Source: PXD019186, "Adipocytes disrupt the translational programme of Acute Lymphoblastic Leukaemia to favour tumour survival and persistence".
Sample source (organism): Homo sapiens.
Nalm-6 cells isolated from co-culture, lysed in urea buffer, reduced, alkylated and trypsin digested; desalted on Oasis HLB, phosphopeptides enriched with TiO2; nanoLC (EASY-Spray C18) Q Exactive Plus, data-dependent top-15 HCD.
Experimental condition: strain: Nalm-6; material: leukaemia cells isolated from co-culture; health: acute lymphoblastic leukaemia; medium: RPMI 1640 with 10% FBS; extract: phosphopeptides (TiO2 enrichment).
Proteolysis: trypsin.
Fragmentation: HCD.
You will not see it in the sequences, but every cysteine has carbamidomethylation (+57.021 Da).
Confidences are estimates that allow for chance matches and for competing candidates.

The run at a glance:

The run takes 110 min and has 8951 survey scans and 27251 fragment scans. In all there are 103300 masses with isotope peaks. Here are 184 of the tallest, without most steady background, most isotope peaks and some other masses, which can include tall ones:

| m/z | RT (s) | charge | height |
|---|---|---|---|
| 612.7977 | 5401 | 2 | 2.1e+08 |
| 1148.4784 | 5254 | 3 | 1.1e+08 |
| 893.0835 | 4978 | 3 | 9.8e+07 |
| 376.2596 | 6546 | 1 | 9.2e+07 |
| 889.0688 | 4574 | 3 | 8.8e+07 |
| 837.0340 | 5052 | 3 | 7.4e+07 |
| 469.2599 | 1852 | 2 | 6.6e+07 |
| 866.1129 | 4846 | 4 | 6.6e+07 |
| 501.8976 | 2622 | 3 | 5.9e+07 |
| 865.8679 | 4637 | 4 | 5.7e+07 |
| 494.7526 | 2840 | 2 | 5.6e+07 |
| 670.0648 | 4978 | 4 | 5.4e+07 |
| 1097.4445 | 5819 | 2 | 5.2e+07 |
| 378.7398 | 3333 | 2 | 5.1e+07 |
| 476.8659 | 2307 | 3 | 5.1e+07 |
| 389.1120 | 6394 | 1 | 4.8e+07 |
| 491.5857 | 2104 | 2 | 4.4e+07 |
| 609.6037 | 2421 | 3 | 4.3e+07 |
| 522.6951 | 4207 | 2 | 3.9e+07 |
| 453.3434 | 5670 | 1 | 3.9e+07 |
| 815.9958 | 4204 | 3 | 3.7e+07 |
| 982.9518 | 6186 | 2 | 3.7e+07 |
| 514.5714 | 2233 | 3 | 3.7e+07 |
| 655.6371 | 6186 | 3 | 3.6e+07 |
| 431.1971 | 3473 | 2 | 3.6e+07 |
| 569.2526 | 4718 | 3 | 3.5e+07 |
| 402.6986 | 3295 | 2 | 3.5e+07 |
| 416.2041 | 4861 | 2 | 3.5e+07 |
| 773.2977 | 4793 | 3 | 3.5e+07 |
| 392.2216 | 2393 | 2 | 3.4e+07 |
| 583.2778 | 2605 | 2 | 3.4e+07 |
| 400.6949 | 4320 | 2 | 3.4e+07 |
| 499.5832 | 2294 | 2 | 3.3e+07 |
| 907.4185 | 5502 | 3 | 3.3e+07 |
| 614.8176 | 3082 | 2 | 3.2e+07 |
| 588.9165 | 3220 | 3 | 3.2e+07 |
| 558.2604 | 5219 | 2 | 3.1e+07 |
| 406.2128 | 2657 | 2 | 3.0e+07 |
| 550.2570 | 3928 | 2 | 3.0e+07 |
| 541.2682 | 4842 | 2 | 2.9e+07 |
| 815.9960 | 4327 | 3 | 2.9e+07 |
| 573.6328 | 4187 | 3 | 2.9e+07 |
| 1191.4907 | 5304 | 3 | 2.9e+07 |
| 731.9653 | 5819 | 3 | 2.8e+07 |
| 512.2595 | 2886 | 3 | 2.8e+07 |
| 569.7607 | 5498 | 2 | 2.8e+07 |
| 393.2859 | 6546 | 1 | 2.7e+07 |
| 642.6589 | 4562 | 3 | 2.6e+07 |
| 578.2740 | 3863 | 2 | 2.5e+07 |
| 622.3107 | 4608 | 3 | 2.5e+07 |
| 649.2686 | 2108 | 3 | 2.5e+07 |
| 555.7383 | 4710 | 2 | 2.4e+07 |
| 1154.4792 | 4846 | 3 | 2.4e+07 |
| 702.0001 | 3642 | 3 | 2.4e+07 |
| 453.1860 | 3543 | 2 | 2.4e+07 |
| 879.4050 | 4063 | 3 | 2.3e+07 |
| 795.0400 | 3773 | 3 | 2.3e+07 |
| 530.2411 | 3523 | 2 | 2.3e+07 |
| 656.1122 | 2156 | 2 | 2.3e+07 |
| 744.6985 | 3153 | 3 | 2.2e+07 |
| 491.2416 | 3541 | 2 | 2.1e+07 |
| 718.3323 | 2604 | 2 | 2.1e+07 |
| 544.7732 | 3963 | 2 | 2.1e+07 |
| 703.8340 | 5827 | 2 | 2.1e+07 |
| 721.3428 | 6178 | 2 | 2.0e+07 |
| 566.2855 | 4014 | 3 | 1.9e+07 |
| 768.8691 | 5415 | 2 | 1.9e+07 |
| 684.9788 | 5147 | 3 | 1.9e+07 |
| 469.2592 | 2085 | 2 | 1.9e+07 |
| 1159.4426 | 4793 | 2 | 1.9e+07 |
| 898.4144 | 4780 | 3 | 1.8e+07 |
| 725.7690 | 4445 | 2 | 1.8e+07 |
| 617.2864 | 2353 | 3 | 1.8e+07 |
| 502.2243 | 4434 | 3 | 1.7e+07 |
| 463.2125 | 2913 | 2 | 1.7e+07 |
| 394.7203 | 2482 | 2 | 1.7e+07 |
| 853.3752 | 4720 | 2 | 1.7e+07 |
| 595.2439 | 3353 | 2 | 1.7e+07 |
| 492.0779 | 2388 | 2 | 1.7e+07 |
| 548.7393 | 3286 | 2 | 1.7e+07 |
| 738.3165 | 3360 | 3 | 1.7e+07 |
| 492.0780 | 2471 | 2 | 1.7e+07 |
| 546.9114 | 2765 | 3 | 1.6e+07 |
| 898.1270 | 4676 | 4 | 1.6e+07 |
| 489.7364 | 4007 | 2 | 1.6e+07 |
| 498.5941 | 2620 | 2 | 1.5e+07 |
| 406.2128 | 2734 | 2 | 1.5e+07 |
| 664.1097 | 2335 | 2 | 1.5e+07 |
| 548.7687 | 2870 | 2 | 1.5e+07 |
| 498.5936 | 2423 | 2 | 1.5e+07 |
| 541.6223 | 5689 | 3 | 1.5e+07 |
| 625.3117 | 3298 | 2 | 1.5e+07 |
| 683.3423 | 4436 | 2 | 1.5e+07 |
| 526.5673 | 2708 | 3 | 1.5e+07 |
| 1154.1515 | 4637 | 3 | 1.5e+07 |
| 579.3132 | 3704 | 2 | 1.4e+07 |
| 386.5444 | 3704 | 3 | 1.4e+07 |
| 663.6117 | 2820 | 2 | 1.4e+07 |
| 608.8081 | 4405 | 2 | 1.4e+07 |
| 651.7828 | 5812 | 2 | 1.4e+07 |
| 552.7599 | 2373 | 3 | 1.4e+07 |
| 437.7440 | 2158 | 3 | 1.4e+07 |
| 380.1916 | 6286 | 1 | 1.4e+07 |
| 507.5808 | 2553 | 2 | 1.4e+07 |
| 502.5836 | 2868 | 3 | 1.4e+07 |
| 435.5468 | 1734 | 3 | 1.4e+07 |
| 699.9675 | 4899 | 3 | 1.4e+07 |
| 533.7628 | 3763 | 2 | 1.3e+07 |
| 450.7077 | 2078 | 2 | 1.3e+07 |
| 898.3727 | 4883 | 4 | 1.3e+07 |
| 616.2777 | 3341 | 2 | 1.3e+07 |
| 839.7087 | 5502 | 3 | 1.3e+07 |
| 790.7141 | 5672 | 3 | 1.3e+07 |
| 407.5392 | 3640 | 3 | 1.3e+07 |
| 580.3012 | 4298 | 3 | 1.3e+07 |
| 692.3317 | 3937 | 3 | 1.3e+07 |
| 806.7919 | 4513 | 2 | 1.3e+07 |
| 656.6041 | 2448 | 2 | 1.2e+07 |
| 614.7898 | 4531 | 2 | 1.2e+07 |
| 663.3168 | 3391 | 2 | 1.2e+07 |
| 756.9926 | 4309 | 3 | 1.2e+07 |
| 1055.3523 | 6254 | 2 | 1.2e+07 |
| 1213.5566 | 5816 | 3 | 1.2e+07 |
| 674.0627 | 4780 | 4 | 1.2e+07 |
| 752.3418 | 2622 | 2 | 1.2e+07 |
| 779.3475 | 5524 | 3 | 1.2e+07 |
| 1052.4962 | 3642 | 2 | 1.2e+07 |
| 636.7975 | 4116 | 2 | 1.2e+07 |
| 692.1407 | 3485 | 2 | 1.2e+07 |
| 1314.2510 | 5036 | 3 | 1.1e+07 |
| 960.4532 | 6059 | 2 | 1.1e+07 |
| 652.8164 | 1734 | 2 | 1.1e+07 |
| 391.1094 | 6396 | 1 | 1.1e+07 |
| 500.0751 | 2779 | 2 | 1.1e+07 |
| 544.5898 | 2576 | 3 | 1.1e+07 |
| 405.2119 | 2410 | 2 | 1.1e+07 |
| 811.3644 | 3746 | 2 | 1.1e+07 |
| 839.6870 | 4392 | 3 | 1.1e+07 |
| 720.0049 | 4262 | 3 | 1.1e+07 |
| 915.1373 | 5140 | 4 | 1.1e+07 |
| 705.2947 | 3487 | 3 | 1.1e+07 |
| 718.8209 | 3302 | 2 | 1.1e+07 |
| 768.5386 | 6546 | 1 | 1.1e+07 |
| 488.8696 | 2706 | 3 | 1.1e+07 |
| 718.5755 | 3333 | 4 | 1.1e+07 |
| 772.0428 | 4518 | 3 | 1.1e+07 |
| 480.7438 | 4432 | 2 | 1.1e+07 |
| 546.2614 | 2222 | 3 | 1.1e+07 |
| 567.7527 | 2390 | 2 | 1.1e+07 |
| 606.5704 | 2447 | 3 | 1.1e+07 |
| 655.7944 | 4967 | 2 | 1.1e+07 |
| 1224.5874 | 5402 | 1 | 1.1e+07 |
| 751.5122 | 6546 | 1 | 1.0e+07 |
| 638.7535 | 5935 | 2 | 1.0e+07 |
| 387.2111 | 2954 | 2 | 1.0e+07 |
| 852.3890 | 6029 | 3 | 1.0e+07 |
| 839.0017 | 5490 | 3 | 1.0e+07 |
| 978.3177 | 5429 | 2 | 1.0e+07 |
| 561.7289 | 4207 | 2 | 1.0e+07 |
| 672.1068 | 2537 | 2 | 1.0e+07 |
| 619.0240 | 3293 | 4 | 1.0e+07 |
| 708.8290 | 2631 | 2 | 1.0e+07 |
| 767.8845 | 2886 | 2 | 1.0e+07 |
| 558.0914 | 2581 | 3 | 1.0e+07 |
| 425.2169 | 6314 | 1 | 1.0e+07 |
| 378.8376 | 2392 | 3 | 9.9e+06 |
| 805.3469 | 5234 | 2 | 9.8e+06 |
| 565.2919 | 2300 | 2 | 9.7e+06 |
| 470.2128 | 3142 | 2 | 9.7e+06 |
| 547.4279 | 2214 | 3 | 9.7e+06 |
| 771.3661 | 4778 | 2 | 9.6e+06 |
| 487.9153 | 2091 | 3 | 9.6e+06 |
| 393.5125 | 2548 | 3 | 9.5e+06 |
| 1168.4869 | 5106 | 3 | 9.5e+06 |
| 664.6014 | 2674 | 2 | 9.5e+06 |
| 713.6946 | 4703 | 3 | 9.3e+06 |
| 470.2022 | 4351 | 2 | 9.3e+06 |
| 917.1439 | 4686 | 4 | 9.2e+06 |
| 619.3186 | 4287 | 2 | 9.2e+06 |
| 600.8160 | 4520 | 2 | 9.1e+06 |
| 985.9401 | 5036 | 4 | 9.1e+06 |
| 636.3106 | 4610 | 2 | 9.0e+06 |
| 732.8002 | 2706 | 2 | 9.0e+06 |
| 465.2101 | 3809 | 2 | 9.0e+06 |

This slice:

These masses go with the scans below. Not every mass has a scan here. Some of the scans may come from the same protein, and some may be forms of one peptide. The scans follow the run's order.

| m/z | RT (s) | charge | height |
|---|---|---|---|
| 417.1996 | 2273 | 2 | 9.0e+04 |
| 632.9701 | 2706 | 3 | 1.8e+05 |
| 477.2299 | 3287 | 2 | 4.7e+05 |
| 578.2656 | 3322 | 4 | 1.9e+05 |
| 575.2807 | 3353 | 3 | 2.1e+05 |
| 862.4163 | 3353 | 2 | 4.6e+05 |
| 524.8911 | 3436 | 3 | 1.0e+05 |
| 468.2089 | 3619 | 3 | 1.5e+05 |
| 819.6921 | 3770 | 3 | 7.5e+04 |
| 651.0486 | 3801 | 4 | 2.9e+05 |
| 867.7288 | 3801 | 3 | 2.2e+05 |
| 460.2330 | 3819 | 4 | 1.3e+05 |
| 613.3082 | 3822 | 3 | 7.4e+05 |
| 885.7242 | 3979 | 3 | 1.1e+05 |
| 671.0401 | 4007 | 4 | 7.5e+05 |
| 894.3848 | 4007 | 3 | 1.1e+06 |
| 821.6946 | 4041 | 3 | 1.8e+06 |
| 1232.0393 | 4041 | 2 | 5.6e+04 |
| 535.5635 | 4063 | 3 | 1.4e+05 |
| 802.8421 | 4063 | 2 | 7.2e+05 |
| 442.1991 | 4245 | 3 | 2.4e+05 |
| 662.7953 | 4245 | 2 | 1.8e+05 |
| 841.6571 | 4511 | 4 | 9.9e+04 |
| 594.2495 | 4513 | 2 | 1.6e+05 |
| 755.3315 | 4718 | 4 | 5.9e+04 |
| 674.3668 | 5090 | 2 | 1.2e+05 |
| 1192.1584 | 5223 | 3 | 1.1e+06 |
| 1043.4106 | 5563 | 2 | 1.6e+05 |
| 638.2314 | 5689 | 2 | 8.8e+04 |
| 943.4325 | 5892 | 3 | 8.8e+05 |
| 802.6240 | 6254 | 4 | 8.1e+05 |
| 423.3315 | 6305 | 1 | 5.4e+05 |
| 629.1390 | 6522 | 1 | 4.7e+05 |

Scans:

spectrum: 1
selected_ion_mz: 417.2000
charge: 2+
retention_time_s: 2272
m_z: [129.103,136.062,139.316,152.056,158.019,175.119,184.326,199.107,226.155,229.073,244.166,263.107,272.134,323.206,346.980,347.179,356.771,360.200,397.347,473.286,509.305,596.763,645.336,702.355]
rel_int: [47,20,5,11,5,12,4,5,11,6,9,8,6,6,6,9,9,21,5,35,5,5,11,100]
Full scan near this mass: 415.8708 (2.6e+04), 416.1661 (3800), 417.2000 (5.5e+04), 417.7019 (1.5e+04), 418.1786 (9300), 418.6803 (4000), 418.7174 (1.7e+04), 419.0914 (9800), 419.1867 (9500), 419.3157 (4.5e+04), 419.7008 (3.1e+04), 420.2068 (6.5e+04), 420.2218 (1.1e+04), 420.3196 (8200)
Annotated peaks: 175.119: y1, 360.200: y3, 473.286: y4, 645.336: y6, 702.355: y7, 272.134: y2-17
Matches: {"MGGDIANR": "99%"}

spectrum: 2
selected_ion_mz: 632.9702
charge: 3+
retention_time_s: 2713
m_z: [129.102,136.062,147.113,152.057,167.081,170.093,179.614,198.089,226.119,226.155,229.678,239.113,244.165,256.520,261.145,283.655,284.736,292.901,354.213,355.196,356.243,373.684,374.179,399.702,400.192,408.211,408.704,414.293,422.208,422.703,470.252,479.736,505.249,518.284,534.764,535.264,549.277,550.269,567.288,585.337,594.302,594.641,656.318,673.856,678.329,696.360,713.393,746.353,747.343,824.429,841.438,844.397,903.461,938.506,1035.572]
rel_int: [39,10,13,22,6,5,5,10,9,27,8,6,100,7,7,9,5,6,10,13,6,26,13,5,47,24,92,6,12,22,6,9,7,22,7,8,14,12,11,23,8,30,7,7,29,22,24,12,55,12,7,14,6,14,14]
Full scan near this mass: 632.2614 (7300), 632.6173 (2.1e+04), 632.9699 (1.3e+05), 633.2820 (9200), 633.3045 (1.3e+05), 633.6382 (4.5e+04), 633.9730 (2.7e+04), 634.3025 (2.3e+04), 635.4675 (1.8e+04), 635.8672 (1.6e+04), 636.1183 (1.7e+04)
Annotated peaks: 147.113: y1, 244.165: y2, 585.337: y5, 713.393: y6, 938.506: y8, 518.284: y9^2+, 567.288: b5, 129.102: y1-18, 226.155: y2-18, 354.213: y3-18, 355.196: y3-17, 696.360: y6-17, 824.429: y7-17, 198.089: b2-18, 549.277: b5-18, 479.736: b9-98^2+
Matches: {"QSLTHQS(ph)PPQQNVQPK": "95%"}

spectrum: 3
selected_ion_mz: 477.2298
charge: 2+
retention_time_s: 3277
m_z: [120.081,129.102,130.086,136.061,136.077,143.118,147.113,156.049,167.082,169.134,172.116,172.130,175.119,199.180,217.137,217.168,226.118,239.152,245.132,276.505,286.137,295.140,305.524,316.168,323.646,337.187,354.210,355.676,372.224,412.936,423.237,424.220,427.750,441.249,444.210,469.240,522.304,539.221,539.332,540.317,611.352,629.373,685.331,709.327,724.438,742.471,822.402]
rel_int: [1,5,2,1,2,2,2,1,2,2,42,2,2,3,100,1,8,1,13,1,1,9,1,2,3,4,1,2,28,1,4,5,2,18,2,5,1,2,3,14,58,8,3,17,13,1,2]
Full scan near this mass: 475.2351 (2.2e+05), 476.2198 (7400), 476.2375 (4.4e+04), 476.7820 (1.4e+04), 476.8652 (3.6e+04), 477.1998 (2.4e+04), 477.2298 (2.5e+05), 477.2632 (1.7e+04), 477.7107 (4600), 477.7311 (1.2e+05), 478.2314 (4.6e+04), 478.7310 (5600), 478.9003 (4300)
Annotated peaks: 147.113: y1, 372.224: y3, 539.221: y4, 709.327: y6, 822.402: y7, 245.132: b2, 316.168: b3, 129.102: y1-18, 130.086: y1-17, 441.249: y4-98, 540.317: y5-98, 611.352: y6-98, 724.438: y7-98, 217.137: a2, 226.118: internal PQ
Matches: {"MIAVS(ph)PQK": "99%"}

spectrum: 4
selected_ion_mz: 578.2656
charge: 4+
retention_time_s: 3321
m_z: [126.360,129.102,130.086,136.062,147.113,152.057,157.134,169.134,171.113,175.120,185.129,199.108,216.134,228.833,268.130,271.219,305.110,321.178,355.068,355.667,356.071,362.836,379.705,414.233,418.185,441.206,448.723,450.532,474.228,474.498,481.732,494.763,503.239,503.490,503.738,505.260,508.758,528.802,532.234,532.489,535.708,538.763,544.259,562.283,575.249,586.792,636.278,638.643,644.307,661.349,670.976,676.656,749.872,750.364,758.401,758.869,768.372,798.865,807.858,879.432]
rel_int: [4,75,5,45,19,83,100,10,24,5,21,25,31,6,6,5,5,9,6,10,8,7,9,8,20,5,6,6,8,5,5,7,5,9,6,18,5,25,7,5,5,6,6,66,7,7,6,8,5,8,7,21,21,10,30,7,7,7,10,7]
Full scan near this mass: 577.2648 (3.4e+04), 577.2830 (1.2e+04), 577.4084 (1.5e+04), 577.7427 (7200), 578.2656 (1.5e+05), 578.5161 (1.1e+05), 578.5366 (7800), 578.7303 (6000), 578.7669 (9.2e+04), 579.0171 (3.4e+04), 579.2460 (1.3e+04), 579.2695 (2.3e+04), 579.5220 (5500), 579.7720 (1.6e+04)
Annotated peaks: 147.113: y1, 321.178: y3, 505.260: y5, 562.283: y6, 661.349: y7, 758.401: y8, 379.705: y8^2+, 575.249: y11^2+, 532.234: y20^4+, 185.129: b2, 129.102: y1-18, 130.086: y1-17, 216.134: y2-18, 807.858: y16-98^2+, 157.134: a2, 414.233: internal PTSK, 532.489: y20^4+ isotope
Matches: {"ALPTSKPEGS(ph)LHSS(ph)PVGPSSSK": "40%", "ALPTSKPEGSLHS(ph)S(ph)PVGPSSSK": "10%", "ALPTSKPEGS(ph)LHS(ph)SPVGPSSSK": "10%", "ALPTS(ph)KPEGSLHSS(ph)PVGPSSSK": "10%"}
Too few site-determining ions to place the modification firmly.

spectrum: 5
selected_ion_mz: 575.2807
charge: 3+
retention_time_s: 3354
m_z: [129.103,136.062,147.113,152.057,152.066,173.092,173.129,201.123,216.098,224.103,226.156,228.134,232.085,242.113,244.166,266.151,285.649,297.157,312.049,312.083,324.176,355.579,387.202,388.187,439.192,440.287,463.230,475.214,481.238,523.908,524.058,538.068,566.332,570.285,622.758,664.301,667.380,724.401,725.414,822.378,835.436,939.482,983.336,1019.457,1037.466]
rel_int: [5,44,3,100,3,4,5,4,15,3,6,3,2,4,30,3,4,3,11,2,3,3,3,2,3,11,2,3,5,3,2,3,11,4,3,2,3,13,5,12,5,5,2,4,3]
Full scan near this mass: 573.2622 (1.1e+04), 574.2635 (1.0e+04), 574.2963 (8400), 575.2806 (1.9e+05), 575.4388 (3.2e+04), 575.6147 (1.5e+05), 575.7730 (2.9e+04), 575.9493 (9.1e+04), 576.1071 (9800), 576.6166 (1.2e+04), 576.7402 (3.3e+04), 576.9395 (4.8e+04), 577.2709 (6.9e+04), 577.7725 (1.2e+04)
Annotated peaks: 147.113: y1, 244.166: y2, 440.287: y4, 664.301: y6, 822.378: y8, 1037.466: y10, 201.123: b2, 129.103: y1-18, 226.156: y2-18, 566.332: y6-98, 667.380: y7-98, 724.401: y8-98, 939.482: y10-98, 1019.457: y10-18, 570.285: b6-18, 173.129: a2, 216.098: internal GTG
Matches: {"ISTASQVSQGTGS(ph)PVPK": "98%"}

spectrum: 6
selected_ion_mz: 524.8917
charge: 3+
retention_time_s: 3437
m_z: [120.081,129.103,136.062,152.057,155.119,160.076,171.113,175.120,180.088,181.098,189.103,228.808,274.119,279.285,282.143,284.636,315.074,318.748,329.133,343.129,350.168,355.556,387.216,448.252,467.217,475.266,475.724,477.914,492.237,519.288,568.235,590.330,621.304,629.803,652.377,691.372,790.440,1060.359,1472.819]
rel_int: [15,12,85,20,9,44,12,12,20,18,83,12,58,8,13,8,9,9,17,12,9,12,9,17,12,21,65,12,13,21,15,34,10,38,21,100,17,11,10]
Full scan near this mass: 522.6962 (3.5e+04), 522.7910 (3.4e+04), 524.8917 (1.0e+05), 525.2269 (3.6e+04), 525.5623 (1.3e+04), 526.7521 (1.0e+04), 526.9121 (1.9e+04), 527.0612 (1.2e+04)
Annotated peaks: 175.120: y1, 448.252: y4, 519.288: y5, 590.330: y6, 691.372: y7, 790.440: y8, 629.803: y13^2+, 315.074: b2, 387.216: y8-17^2+, 274.119: b3-98, 343.129: b7-98^2+, 492.237: parent-98^3+, 120.081: imm. F
Matches: {"S(ph)FGGGCHVTAAVSSR": "99%"}

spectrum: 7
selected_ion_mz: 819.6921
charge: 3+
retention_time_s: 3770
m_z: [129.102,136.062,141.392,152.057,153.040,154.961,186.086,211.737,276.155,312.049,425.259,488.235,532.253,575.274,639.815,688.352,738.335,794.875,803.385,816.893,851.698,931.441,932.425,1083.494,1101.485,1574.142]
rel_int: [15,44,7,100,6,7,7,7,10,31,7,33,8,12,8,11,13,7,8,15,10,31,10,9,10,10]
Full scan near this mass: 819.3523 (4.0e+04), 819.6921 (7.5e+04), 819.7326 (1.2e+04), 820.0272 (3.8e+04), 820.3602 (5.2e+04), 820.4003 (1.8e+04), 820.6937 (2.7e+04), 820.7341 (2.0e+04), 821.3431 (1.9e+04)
Annotated peaks: 276.155: y2, 488.235: y4, 575.274: y5, 688.352: y6, 803.385: y7, 931.441: y9, 129.102: y1-18, 1101.485: b10-98
Matches: {"LKETCVS(ph)GEDPTQGADLSPDEK via the M+1 peak": "55%", "LKET(ph)CVSGEDPTQGADLSPDEK via the M+1 peak": "25%", "LKETCVSGEDPT(ph)QGADLSPDEK via the M+1 peak": "5%"}
Too few site-determining ions to place the modification firmly.

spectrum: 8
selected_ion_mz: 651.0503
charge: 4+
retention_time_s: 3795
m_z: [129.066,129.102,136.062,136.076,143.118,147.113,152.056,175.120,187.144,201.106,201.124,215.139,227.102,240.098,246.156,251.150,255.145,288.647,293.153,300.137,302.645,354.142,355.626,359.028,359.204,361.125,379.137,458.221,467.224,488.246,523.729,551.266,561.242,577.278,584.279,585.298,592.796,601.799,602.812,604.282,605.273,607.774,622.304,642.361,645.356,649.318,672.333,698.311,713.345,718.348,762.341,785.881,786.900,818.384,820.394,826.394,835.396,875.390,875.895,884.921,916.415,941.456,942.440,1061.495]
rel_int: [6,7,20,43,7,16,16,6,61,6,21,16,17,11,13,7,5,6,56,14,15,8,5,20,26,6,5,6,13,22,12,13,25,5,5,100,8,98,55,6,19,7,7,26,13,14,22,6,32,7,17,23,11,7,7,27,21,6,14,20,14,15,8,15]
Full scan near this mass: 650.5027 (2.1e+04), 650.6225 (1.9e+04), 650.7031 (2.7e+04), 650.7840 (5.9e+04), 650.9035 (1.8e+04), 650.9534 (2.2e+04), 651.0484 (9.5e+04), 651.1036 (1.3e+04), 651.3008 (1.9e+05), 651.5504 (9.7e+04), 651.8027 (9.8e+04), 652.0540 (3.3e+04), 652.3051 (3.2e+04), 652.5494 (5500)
Annotated peaks: 175.120: y1, 359.204: y3, 488.246: y4, 585.298: y5, 293.153: y5^2+, 672.333: y6, 835.396: y7, 1061.495: y9, 785.881: y13^2+, 255.145: y2-17, 820.394: y14-98^2+, 884.921: y15-98^2+, 941.456: y16-98^2+, 240.098: b2-17, 354.142: b3-18, 467.224: b4-18, 604.282: b5-18, 605.273: b5-17, 302.645: b5-18^2+, 718.348: b6-17, 698.311: b11-17^2+, 762.341: b12-17^2+, 875.390: b14-17^2+, 227.102: internal PE, 251.150: internal LH, 136.076: imm. Y
Matches: {"QQDLHLES(ph)PQRQPEYSPESPR": "99%"}

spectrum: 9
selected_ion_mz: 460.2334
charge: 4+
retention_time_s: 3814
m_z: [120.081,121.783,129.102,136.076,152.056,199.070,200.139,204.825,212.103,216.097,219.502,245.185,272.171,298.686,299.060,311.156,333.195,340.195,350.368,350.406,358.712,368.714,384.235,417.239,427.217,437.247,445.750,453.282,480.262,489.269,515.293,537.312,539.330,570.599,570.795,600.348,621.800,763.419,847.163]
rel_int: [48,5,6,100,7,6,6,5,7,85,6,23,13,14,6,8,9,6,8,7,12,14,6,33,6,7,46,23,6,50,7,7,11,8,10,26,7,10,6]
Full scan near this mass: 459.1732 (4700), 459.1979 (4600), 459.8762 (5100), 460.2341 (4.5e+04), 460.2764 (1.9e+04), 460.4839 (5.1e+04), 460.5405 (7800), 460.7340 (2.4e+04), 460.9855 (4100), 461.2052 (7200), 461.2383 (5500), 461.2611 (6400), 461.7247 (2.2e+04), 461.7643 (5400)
Annotated peaks: 272.171: y2, 298.686: y5^2+, 311.156: y8^3+, 570.599: y15^3+, 340.195: b3, 453.282: b4, 600.348: b5, 763.419: b6, 333.195: y6-98^2+, 368.714: y7-98^2+, 417.239: y8-98^2+, 445.750: y9-98^2+, 489.269: y10-98^2+, 570.795: y11-98^2+, 212.103: internal PN, 120.081: imm. F, 136.076: imm. Y
Matches: {"KPNIFYSGPAS(ph)PARPR": "99%"}

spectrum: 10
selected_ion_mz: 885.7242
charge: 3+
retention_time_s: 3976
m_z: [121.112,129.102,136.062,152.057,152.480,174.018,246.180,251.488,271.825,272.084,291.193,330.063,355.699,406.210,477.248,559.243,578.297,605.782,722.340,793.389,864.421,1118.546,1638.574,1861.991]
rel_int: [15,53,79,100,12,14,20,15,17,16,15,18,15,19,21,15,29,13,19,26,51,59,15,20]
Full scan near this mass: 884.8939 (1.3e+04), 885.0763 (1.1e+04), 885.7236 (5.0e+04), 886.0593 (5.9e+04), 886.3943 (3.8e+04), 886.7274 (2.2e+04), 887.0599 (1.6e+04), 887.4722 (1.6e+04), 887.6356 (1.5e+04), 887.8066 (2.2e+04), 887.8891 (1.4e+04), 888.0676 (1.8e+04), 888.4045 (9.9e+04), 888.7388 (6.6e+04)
Annotated peaks: 246.180: y2, 406.210: y3, 477.248: y4, 578.297: y5, 722.340: b7, 793.389: b8, 864.421: b9, 1118.546: y11-98
Matches: {"KGGSYTQAASSDSAQGSDVS(ph)LTACKV": "65%", "KGGSYTQAASSDSAQGS(ph)DVSLTACKV": "25%"}
Too few site-determining ions to place the modification firmly.

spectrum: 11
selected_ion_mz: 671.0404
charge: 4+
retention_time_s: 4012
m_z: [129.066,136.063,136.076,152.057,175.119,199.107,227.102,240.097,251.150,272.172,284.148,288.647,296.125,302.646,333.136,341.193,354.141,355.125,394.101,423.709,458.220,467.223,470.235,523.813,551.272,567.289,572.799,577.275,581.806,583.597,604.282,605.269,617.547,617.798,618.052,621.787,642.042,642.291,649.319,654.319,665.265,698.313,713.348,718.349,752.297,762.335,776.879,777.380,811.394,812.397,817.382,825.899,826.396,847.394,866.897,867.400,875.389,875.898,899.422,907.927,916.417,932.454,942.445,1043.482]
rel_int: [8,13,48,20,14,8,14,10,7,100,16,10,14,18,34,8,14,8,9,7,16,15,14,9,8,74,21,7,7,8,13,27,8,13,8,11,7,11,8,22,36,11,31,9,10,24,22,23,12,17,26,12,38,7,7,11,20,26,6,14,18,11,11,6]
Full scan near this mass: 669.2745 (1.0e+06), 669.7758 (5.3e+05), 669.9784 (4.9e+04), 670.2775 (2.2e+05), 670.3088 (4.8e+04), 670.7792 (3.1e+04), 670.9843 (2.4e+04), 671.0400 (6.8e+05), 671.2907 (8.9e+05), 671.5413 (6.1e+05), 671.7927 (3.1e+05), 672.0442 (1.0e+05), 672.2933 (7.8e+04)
Against scan 8, the neutral mass is about 79.96 Da heavier. Recurring here: scan 8's y1. Shifted by that mass, divided by the ion's charge: scan 8's y5 to 665.265, y5^2+ to 333.136, y6 to 752.297.
Annotated peaks: 175.119: y1, 272.172: y2, 665.265: y5, 333.136: y5^2+, 752.297: y6, 341.193: y3-98, 470.235: y4-98, 567.289: y5-98, 284.148: y5-98^2+, 654.319: y6-98, 817.382: y7-98, 1043.482: y9-98, 776.879: y13-98^2+, 240.097: b2-17, 354.141: b3-18, 355.125: b3-17, 467.223: b4-18, 604.282: b5-18, 605.269: b5-17, 302.646: b5-18^2+, 718.349: b6-17, 847.394: b7-17, 423.709: b7-18^2+, 762.335: b12-17^2+, 875.389: b14-17^2+, 199.107: internal PE-28, 227.102: internal PE, 251.150: internal LH, 394.101: internal ES(ph)P, 136.076: imm. Y, 777.380: y13-98^2+ isotope, 875.898: b14-17^2+ isotope
Matches: {"QQDLHLES(ph)PQRQPEYSPES(ph)PR": "90%"}

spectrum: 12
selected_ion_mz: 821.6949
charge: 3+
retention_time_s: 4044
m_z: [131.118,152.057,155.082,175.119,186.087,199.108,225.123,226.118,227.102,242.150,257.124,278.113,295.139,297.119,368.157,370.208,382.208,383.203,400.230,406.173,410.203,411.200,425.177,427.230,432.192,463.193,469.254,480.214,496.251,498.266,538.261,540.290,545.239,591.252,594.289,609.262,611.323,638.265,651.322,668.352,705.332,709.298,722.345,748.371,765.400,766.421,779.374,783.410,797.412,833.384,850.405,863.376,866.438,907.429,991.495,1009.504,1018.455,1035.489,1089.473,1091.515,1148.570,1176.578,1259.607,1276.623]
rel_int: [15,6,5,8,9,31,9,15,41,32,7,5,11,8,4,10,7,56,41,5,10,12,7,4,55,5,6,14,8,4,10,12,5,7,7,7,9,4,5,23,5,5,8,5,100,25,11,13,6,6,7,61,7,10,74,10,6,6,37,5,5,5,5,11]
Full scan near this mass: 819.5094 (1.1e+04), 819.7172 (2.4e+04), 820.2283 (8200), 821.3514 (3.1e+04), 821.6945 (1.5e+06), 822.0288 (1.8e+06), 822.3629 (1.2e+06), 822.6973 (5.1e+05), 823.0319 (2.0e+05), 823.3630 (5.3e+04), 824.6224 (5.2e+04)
Annotated peaks: 175.119: y1, 400.230: y3, 638.265: y5, 709.298: y6, 863.376: y8, 432.192: y8^2+, 1089.473: y10, 545.239: y10^2+, 609.262: y11^2+, 242.150: b2, 370.208: b3, 427.230: b4, 498.266: b5, 797.412: b8, 383.203: y3-17, 469.254: y4-98, 540.290: y5-98, 611.323: y6-98, 668.352: y7-98, 765.400: y8-98, 991.495: y10-98, 496.251: y10-98^2+, 1176.578: y12-98, 225.123: b2-17, 410.203: b4-17, 538.261: b6-17, 866.438: b9-98, 1148.570: b12-98, 1276.623: b13-98, 155.082: internal PG, 186.087: internal QG, 199.108: internal PE-28, 226.118: internal PQ, 227.102: internal PE, 257.124: internal QQ, 411.200: internal PQGQ
Matches: {"LQQGAGLES(ph)PQGQPEPGAAS(ph)PQR": "99%"}

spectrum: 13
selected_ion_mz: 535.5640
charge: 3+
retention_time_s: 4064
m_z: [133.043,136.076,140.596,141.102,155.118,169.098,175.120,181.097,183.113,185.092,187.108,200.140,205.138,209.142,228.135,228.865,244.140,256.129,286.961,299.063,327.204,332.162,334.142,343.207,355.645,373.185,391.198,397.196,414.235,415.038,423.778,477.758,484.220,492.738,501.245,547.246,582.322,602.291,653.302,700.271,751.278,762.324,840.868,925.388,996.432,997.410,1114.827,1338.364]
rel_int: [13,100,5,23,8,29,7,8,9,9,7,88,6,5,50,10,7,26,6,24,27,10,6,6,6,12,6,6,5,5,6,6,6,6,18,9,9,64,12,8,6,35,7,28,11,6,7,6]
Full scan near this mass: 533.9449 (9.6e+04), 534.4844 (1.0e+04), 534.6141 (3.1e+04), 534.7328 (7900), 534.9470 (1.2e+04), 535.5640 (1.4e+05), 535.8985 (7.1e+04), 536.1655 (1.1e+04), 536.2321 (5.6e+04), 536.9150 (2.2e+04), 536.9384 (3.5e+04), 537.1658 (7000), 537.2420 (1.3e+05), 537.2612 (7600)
Annotated peaks: 175.120: y1, 700.271: y5, 228.135: b2, 327.204: b3, 414.235: b4, 582.322: b6, 244.140: y2-98, 373.185: y3-98, 501.245: y4-98, 602.291: y5-98, 762.324: y6-98, 925.388: y7-98, 996.432: y8-98, 547.246: y9-98^2+, 200.140: a2, 141.102: internal PA-28, 169.098: internal PA, 185.092: internal SP, 187.108: internal VS, 256.129: internal SPA, 332.162: internal PAY, 133.043: imm. C(cam), 136.076: imm. Y
Matches: {"NLVSPAYCTQES(ph)R": "95%", "NLVSPAYCT(ph)QESR": "5%"}
Too few site-determining ions to place the modification firmly.

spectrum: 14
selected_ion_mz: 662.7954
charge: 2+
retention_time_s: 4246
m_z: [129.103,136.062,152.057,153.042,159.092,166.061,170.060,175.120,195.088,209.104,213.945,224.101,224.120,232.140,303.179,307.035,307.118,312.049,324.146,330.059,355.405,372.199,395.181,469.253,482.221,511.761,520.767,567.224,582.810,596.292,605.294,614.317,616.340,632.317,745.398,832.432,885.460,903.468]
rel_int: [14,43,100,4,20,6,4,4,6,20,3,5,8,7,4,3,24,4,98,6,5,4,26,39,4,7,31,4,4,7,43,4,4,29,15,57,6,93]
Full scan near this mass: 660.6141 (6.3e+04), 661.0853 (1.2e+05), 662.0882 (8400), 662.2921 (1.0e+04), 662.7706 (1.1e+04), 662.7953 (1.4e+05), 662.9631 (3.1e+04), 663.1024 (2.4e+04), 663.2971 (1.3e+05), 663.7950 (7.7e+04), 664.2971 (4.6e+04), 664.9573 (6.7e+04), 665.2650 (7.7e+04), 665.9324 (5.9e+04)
Annotated peaks: 175.120: y1, 232.140: y2, 567.224: y5, 324.146: b2, 395.181: b3, 482.221: b4, 372.199: y4-98, 469.253: y5-98, 632.317: y6-98, 745.398: y7-98, 832.432: y8-98, 903.468: y9-98, 520.767: y10-98^2+, 209.104: internal HA, 159.092: imm. W
Matches: {"WHASLYPAS(ph)GR": "99%"}

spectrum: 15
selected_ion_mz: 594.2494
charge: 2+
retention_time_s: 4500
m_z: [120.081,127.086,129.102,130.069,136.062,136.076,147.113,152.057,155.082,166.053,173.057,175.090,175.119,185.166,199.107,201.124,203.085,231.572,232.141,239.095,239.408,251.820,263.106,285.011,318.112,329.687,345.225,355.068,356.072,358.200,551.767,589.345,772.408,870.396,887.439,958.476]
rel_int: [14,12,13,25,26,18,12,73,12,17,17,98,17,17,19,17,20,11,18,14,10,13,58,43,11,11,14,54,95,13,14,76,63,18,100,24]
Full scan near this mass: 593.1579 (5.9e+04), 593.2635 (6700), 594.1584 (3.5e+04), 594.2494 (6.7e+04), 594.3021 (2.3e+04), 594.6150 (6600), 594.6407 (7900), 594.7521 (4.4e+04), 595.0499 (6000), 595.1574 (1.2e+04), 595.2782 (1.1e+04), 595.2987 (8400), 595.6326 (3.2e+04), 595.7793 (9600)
Annotated peaks: 175.119: y1, 232.141: y2, 345.225: y3, 589.345: y5, 870.396: y8, 203.085: b2, 318.112: b3, 329.687: y6-98^2+, 358.200: y7-98^2+, 772.408: y8-98, 887.439: y9-98, 958.476: y10-98, 175.090: a2, 173.057: internal DG, 120.081: imm. F
Matches: {"MADGGS(ph)PFLGR": "99%"}

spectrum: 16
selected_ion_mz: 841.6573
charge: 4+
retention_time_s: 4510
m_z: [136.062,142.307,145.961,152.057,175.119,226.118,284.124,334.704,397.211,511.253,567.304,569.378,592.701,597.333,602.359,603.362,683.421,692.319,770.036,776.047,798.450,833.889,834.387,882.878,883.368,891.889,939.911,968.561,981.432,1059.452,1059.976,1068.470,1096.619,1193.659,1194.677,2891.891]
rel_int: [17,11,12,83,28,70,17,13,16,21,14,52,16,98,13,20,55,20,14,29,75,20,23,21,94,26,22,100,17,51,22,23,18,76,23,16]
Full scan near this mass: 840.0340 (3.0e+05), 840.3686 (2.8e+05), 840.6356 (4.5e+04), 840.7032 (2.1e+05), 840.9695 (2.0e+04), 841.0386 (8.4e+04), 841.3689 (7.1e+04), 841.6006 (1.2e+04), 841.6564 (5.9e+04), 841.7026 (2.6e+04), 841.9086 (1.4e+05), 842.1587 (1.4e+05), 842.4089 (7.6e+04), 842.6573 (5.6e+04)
Annotated peaks: 175.119: y1, 569.378: y5, 683.421: y6, 798.450: y7, 968.561: y9, 1096.619: y10, 1193.659: y11, 597.333: y11^2+, 511.253: b9^2+, 891.889: b16^2+, 882.878: b16-18^2+, 883.368: b16-17^2+, 939.911: b17-17^2+, 226.118: internal QP, 284.124: internal PGE, 397.211: internal PGEI
Matches: {"QRQPPGTQQSHSS(ph)PGEITSSPQGLDNPALLR": "50%", "QRQPPGTQQSHS(ph)SPGEITSSPQGLDNPALLR": "15%", "QRQPPGTQQS(ph)HSSPGEITSSPQGLDNPALLR": "10%", "QRQPPGT(ph)QQSHSSPGEITSSPQGLDNPALLR": "5%"}
Too few site-determining ions to place the modification firmly.

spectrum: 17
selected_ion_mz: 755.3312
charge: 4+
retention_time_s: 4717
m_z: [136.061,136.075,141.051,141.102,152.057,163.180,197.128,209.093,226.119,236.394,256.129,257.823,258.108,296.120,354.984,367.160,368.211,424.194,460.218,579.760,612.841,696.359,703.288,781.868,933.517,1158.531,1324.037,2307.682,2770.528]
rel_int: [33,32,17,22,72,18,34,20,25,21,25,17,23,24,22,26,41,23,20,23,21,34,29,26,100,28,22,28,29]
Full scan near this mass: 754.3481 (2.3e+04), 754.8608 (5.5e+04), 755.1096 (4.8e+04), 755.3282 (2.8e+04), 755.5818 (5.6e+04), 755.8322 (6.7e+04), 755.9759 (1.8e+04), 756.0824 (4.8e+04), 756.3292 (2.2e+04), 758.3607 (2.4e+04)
Annotated peaks: 696.359: y5, 1158.531: y9, 579.760: y9^2+, 703.288: b7
Matches: {"TSADAQEPASPVVS(ph)PQQSPPTS(ph)PHTWR": "20%", "TSADAQEPASPVVSPQQS(ph)PPTS(ph)PHTWR": "15%", "TSADAQEPAS(ph)PVVSPQQSPPTS(ph)PHTWR": "15%"}
Too few site-determining ions to place the modification firmly.

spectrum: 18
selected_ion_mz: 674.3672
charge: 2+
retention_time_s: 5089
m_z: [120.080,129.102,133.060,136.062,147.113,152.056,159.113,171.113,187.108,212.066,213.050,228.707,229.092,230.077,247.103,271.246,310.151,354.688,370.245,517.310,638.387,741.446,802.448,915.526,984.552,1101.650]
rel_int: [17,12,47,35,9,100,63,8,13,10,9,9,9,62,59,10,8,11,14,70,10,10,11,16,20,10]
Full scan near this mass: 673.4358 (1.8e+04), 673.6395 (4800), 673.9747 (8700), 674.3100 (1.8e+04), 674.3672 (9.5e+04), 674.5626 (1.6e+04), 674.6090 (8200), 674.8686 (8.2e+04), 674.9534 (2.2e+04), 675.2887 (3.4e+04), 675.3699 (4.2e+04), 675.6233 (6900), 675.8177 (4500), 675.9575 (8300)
Annotated peaks: 133.060: y1, 247.103: y2, 370.245: b4, 517.310: b5, 802.448: b8, 915.526: b9, 229.092: y2-18, 230.077: y2-17, 984.552: b10-18, 159.113: internal SV-28, 171.113: internal GI, 187.108: internal SV, 120.080: imm. F
Matches: {"KGIAFPTSISVNN": "99%"}

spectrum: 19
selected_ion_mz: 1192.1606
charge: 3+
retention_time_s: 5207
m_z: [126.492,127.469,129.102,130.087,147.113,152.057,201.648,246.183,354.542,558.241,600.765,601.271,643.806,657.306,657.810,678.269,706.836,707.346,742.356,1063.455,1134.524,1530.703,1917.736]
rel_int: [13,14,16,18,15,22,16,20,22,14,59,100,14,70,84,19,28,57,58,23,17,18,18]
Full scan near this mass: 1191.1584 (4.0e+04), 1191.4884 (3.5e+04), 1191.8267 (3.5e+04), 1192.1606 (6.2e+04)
Annotated peaks: none
Matches: no reliable match

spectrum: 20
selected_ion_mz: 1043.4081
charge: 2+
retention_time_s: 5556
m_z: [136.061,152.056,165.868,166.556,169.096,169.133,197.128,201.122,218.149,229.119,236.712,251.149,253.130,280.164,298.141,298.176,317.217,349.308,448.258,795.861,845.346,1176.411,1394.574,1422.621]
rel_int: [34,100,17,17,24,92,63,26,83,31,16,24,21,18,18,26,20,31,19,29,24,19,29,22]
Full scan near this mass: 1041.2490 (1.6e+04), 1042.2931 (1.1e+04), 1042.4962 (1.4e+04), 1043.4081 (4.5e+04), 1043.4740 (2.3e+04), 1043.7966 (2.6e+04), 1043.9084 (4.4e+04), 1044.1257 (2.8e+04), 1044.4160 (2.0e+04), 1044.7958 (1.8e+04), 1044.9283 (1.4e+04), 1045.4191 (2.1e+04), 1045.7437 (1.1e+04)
Annotated peaks: 218.149: y2, 317.217: y3, 448.258: y4, 229.119: b2, 201.122: a2, 280.164: internal PVT-18, 298.176: internal PVT
Matches: {"EVAPVTNFS(ph)DS(ph)DDTMVAK": "20%", "EVAPVT(ph)NFSDS(ph)DDTMVAK": "15%", "EVAPVT(ph)NFS(ph)DSDDTMVAK": "10%", "EVAPVTNFS(ph)DSDDT(ph)MVAK": "5%"}
Too few site-determining ions to place the modification firmly.

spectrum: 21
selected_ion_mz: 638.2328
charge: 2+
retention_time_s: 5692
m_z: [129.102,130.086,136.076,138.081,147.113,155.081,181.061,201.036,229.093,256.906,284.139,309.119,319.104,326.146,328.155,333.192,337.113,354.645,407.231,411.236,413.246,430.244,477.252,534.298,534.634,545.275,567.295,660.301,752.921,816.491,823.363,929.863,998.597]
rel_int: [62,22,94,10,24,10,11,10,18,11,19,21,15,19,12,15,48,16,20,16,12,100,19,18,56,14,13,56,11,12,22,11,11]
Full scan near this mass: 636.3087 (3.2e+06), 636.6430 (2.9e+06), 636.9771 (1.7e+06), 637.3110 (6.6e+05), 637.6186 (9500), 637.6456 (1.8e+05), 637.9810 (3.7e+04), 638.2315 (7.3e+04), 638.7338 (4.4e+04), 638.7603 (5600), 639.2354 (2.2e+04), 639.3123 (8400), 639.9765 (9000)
Annotated peaks: 147.113: y1, 333.192: y2, 430.244: y3, 545.275: y4, 660.301: y5, 823.363: y6, 129.102: y1-18, 130.086: y1-17, 181.061: b2-98, 284.139: internal PW, 136.076: imm. Y
Matches: {"(pyro)-QS(ph)SSYDDPWK": "35%", "(pyro)-QSSS(ph)YDDPWK": "35%", "(pyro)-QSS(ph)SYDDPWK": "30%"}
Too few site-determining ions to place the modification firmly.

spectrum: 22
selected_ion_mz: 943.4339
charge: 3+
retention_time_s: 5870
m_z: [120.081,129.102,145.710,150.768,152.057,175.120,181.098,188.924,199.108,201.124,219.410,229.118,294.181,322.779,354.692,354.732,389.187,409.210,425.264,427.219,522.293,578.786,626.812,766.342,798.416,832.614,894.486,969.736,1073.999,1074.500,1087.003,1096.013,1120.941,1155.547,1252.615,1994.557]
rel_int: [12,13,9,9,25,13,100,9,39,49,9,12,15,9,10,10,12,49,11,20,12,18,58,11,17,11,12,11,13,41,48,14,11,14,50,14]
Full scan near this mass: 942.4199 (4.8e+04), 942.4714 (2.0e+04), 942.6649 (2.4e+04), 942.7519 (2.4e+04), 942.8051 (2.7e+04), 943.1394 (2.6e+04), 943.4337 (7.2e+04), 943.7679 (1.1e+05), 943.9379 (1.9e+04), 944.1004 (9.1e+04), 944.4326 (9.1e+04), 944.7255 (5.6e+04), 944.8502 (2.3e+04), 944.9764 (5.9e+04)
Annotated peaks: 175.120: y1, 425.264: y3, 798.416: y7, 1155.547: y10, 1252.615: y11, 626.812: y11^2+, 229.118: b2, 427.219: b4, 894.486: b9, 1096.013: y21-98^2+, 409.210: b4-18, 522.293: b5-18, 201.124: a2, 181.098: internal PT-18, 199.108: internal PT
Matches: {"DLPTIPGVTS(ph)PSSDEPPMEASQSHLR": "50%", "DLPTIPGVTSPS(ph)SDEPPMEASQSHLR": "20%", "DLPTIPGVTSPSS(ph)DEPPMEASQSHLR": "15%", "DLPTIPGVT(ph)SPSSDEPPMEASQSHLR": "5%"}
Too few site-determining ions to place the modification firmly.

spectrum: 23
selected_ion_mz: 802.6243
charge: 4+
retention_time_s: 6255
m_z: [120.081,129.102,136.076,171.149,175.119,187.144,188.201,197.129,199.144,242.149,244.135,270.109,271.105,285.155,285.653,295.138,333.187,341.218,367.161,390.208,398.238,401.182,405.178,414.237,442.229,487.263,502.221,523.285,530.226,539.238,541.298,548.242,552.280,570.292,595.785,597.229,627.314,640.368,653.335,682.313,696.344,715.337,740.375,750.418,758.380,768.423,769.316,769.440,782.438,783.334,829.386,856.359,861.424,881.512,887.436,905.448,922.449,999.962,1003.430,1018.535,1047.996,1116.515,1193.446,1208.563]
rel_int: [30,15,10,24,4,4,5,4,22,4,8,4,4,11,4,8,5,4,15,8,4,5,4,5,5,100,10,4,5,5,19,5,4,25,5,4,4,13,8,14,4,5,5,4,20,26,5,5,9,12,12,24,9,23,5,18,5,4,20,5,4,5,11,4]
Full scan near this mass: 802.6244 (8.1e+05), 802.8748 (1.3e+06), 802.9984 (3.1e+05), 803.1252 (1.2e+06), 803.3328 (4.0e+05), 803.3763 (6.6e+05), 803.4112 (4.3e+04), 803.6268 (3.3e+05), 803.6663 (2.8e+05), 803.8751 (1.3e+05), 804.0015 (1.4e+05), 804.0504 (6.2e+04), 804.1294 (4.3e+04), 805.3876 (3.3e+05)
Annotated peaks: 175.119: y1, 333.187: y3, 390.208: y4, 487.263: y5, 244.135: y5^2+, 769.316: y7, 856.359: y8, 1003.430: y9, 502.221: y9^2+, 1116.515: y10, 199.144: b2, 541.298: b6, 640.368: b7, 768.423: b8, 881.512: b9, 570.292: y6-98, 285.653: y6-98^2+, 758.380: y8-98, 905.448: y9-98, 1018.535: y10-98, 523.285: b6-18, 750.418: b8-18, 171.149: a2, 242.149: internal QL, 270.109: internal PGD, 285.155: internal GVQ, 341.218: internal VQL, 367.161: internal PPGD, 398.238: internal GVQL, 530.226: internal PPGDY, 120.081: imm. F, 136.076: imm. Y
Matches: {"VVLGDGVQLPPGDYSTT(ph)PGGTLFSTT(ph)PGGTR": "40%", "VVLGDGVQLPPGDYS(ph)TTPGGTLFSTT(ph)PGGTR": "25%", "VVLGDGVQLPPGDYST(ph)TPGGTLFSTT(ph)PGGTR": "10%", "VVLGDGVQLPPGDY(ph)STTPGGTLFSTT(ph)PGGTR": "5%"}
Too few site-determining ions to place the modification firmly.

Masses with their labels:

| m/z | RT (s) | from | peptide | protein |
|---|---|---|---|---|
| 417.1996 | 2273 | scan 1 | MGGDIANR | PA2G4 |
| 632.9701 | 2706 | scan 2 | QSLTHQS(ph)PPQQNVQPK | BRD4 |
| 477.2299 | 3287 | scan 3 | MIAVS(ph)PQK | YEATS2 |
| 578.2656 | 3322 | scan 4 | ALPTSKPEGS(ph)LHSS(ph)PVGPSSSK (only a guess) | ZC3H4, if the peptide is right |
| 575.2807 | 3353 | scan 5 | ISTASQVSQGTGS(ph)PVPK | YEATS2 |
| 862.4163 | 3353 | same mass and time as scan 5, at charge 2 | ISTASQVSQGTGS(ph)PVPK | YEATS2 |
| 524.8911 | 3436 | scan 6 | S(ph)FGGGCHVTAAVSSR | EIF4ENIF1 |
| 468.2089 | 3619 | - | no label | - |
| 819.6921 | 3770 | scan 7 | LKETCVS(ph)GEDPTQGADLSPDEK via the M+1 peak (site uncertain) | AKAP12 |
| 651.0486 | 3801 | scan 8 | QQDLHLES(ph)PQRQPEYSPESPR | CCDC86 |
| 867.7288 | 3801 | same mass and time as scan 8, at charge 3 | QQDLHLES(ph)PQRQPEYSPESPR | CCDC86 |
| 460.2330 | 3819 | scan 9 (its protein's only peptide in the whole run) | KPNIFYSGPAS(ph)PARPR | ATAD2 (rests on one peptide) |
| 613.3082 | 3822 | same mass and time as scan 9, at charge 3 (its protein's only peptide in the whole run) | KPNIFYSGPAS(ph)PARPR | ATAD2 (rests on one peptide) |
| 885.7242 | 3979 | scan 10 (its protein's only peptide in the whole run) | KGGSYTQAASSDSAQGSDVS(ph)LTACKV (site uncertain) | HLA-A (rests on one peptide) |
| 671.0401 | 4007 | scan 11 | QQDLHLES(ph)PQRQPEYSPES(ph)PR | CCDC86 |
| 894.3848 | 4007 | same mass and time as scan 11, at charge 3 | QQDLHLES(ph)PQRQPEYSPES(ph)PR | CCDC86 |
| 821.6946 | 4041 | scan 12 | LQQGAGLES(ph)PQGQPEPGAAS(ph)PQR | CCDC86 |
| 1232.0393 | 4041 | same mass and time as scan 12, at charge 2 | LQQGAGLES(ph)PQGQPEPGAAS(ph)PQR | CCDC86 |
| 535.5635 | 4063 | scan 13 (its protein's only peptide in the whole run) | NLVSPAYCTQES(ph)R (site uncertain) | TXLNG (rests on one peptide) |
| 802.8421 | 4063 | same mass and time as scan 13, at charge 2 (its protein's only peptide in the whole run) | NLVSPAYCTQES(ph)R (site uncertain) | TXLNG (rests on one peptide) |
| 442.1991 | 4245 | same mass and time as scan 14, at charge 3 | WHASLYPAS(ph)GR | EIF4ENIF1 |
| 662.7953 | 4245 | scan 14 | WHASLYPAS(ph)GR | EIF4ENIF1 |
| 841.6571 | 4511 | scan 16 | QRQPPGTQQSHSS(ph)PGEITSSPQGLDNPALLR (uncertain) | DDI2, if the peptide is right |
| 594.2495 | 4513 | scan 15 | MADGGS(ph)PFLGR | SORBS3 |
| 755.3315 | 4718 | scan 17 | TSADAQEPASPVVS(ph)PQQSPPTS(ph)PHTWR (only a guess) | REPS1, if the peptide is right |
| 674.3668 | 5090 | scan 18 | KGIAFPTSISVNN | PA2G4 |
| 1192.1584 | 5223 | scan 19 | no label | - |
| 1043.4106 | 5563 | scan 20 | EVAPVTNFS(ph)DS(ph)DDTMVAK (only a guess) | GPATCH2L, if the peptide is right |
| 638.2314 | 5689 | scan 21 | (pyro)-QS(ph)SSYDDPWK (site uncertain) | REPS1 |
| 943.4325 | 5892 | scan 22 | DLPTIPGVTS(ph)PSSDEPPMEASQSHLR (site uncertain) | EIF4EBP1 |
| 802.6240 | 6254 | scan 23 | VVLGDGVQLPPGDYSTT(ph)PGGTLFSTT(ph)PGGTR (site uncertain) | EIF4EBP1 |
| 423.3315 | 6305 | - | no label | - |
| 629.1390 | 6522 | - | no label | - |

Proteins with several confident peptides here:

- Scans 1 and 18: 2 peptides of Proliferation-associated protein 2G4 (PA2G4, Q9UQ80). These scans cover residues 23-30 and 72-84 of its 394 residues.
- Scans 3 and 5: 2 peptides of YEATS domain-containing protein 2 (YEATS2, Q9ULM3). These scans cover residues 524-540 and 623-630 of its 1422 residues.
- Scans 6 and 14: 2 peptides of Eukaryotic translation initiation factor 4E transporter (EIF4ENIF1, Q9NRA8). These scans cover residues 66-76 and 120-134 of its 985 residues.
- Scans 8, 11 and 12: 2 peptides of Coiled-coil domain-containing protein 86 (CCDC86, Q9H6F5). These scans cover residues 72-115 of its 360 residues.
- Scans 22 and 23: 2 peptides of Eukaryotic translation initiation factor 4E-binding protein 1 (EIF4EBP1, Q13541). These scans cover residues 21-51 and 74-99 of its 118 residues.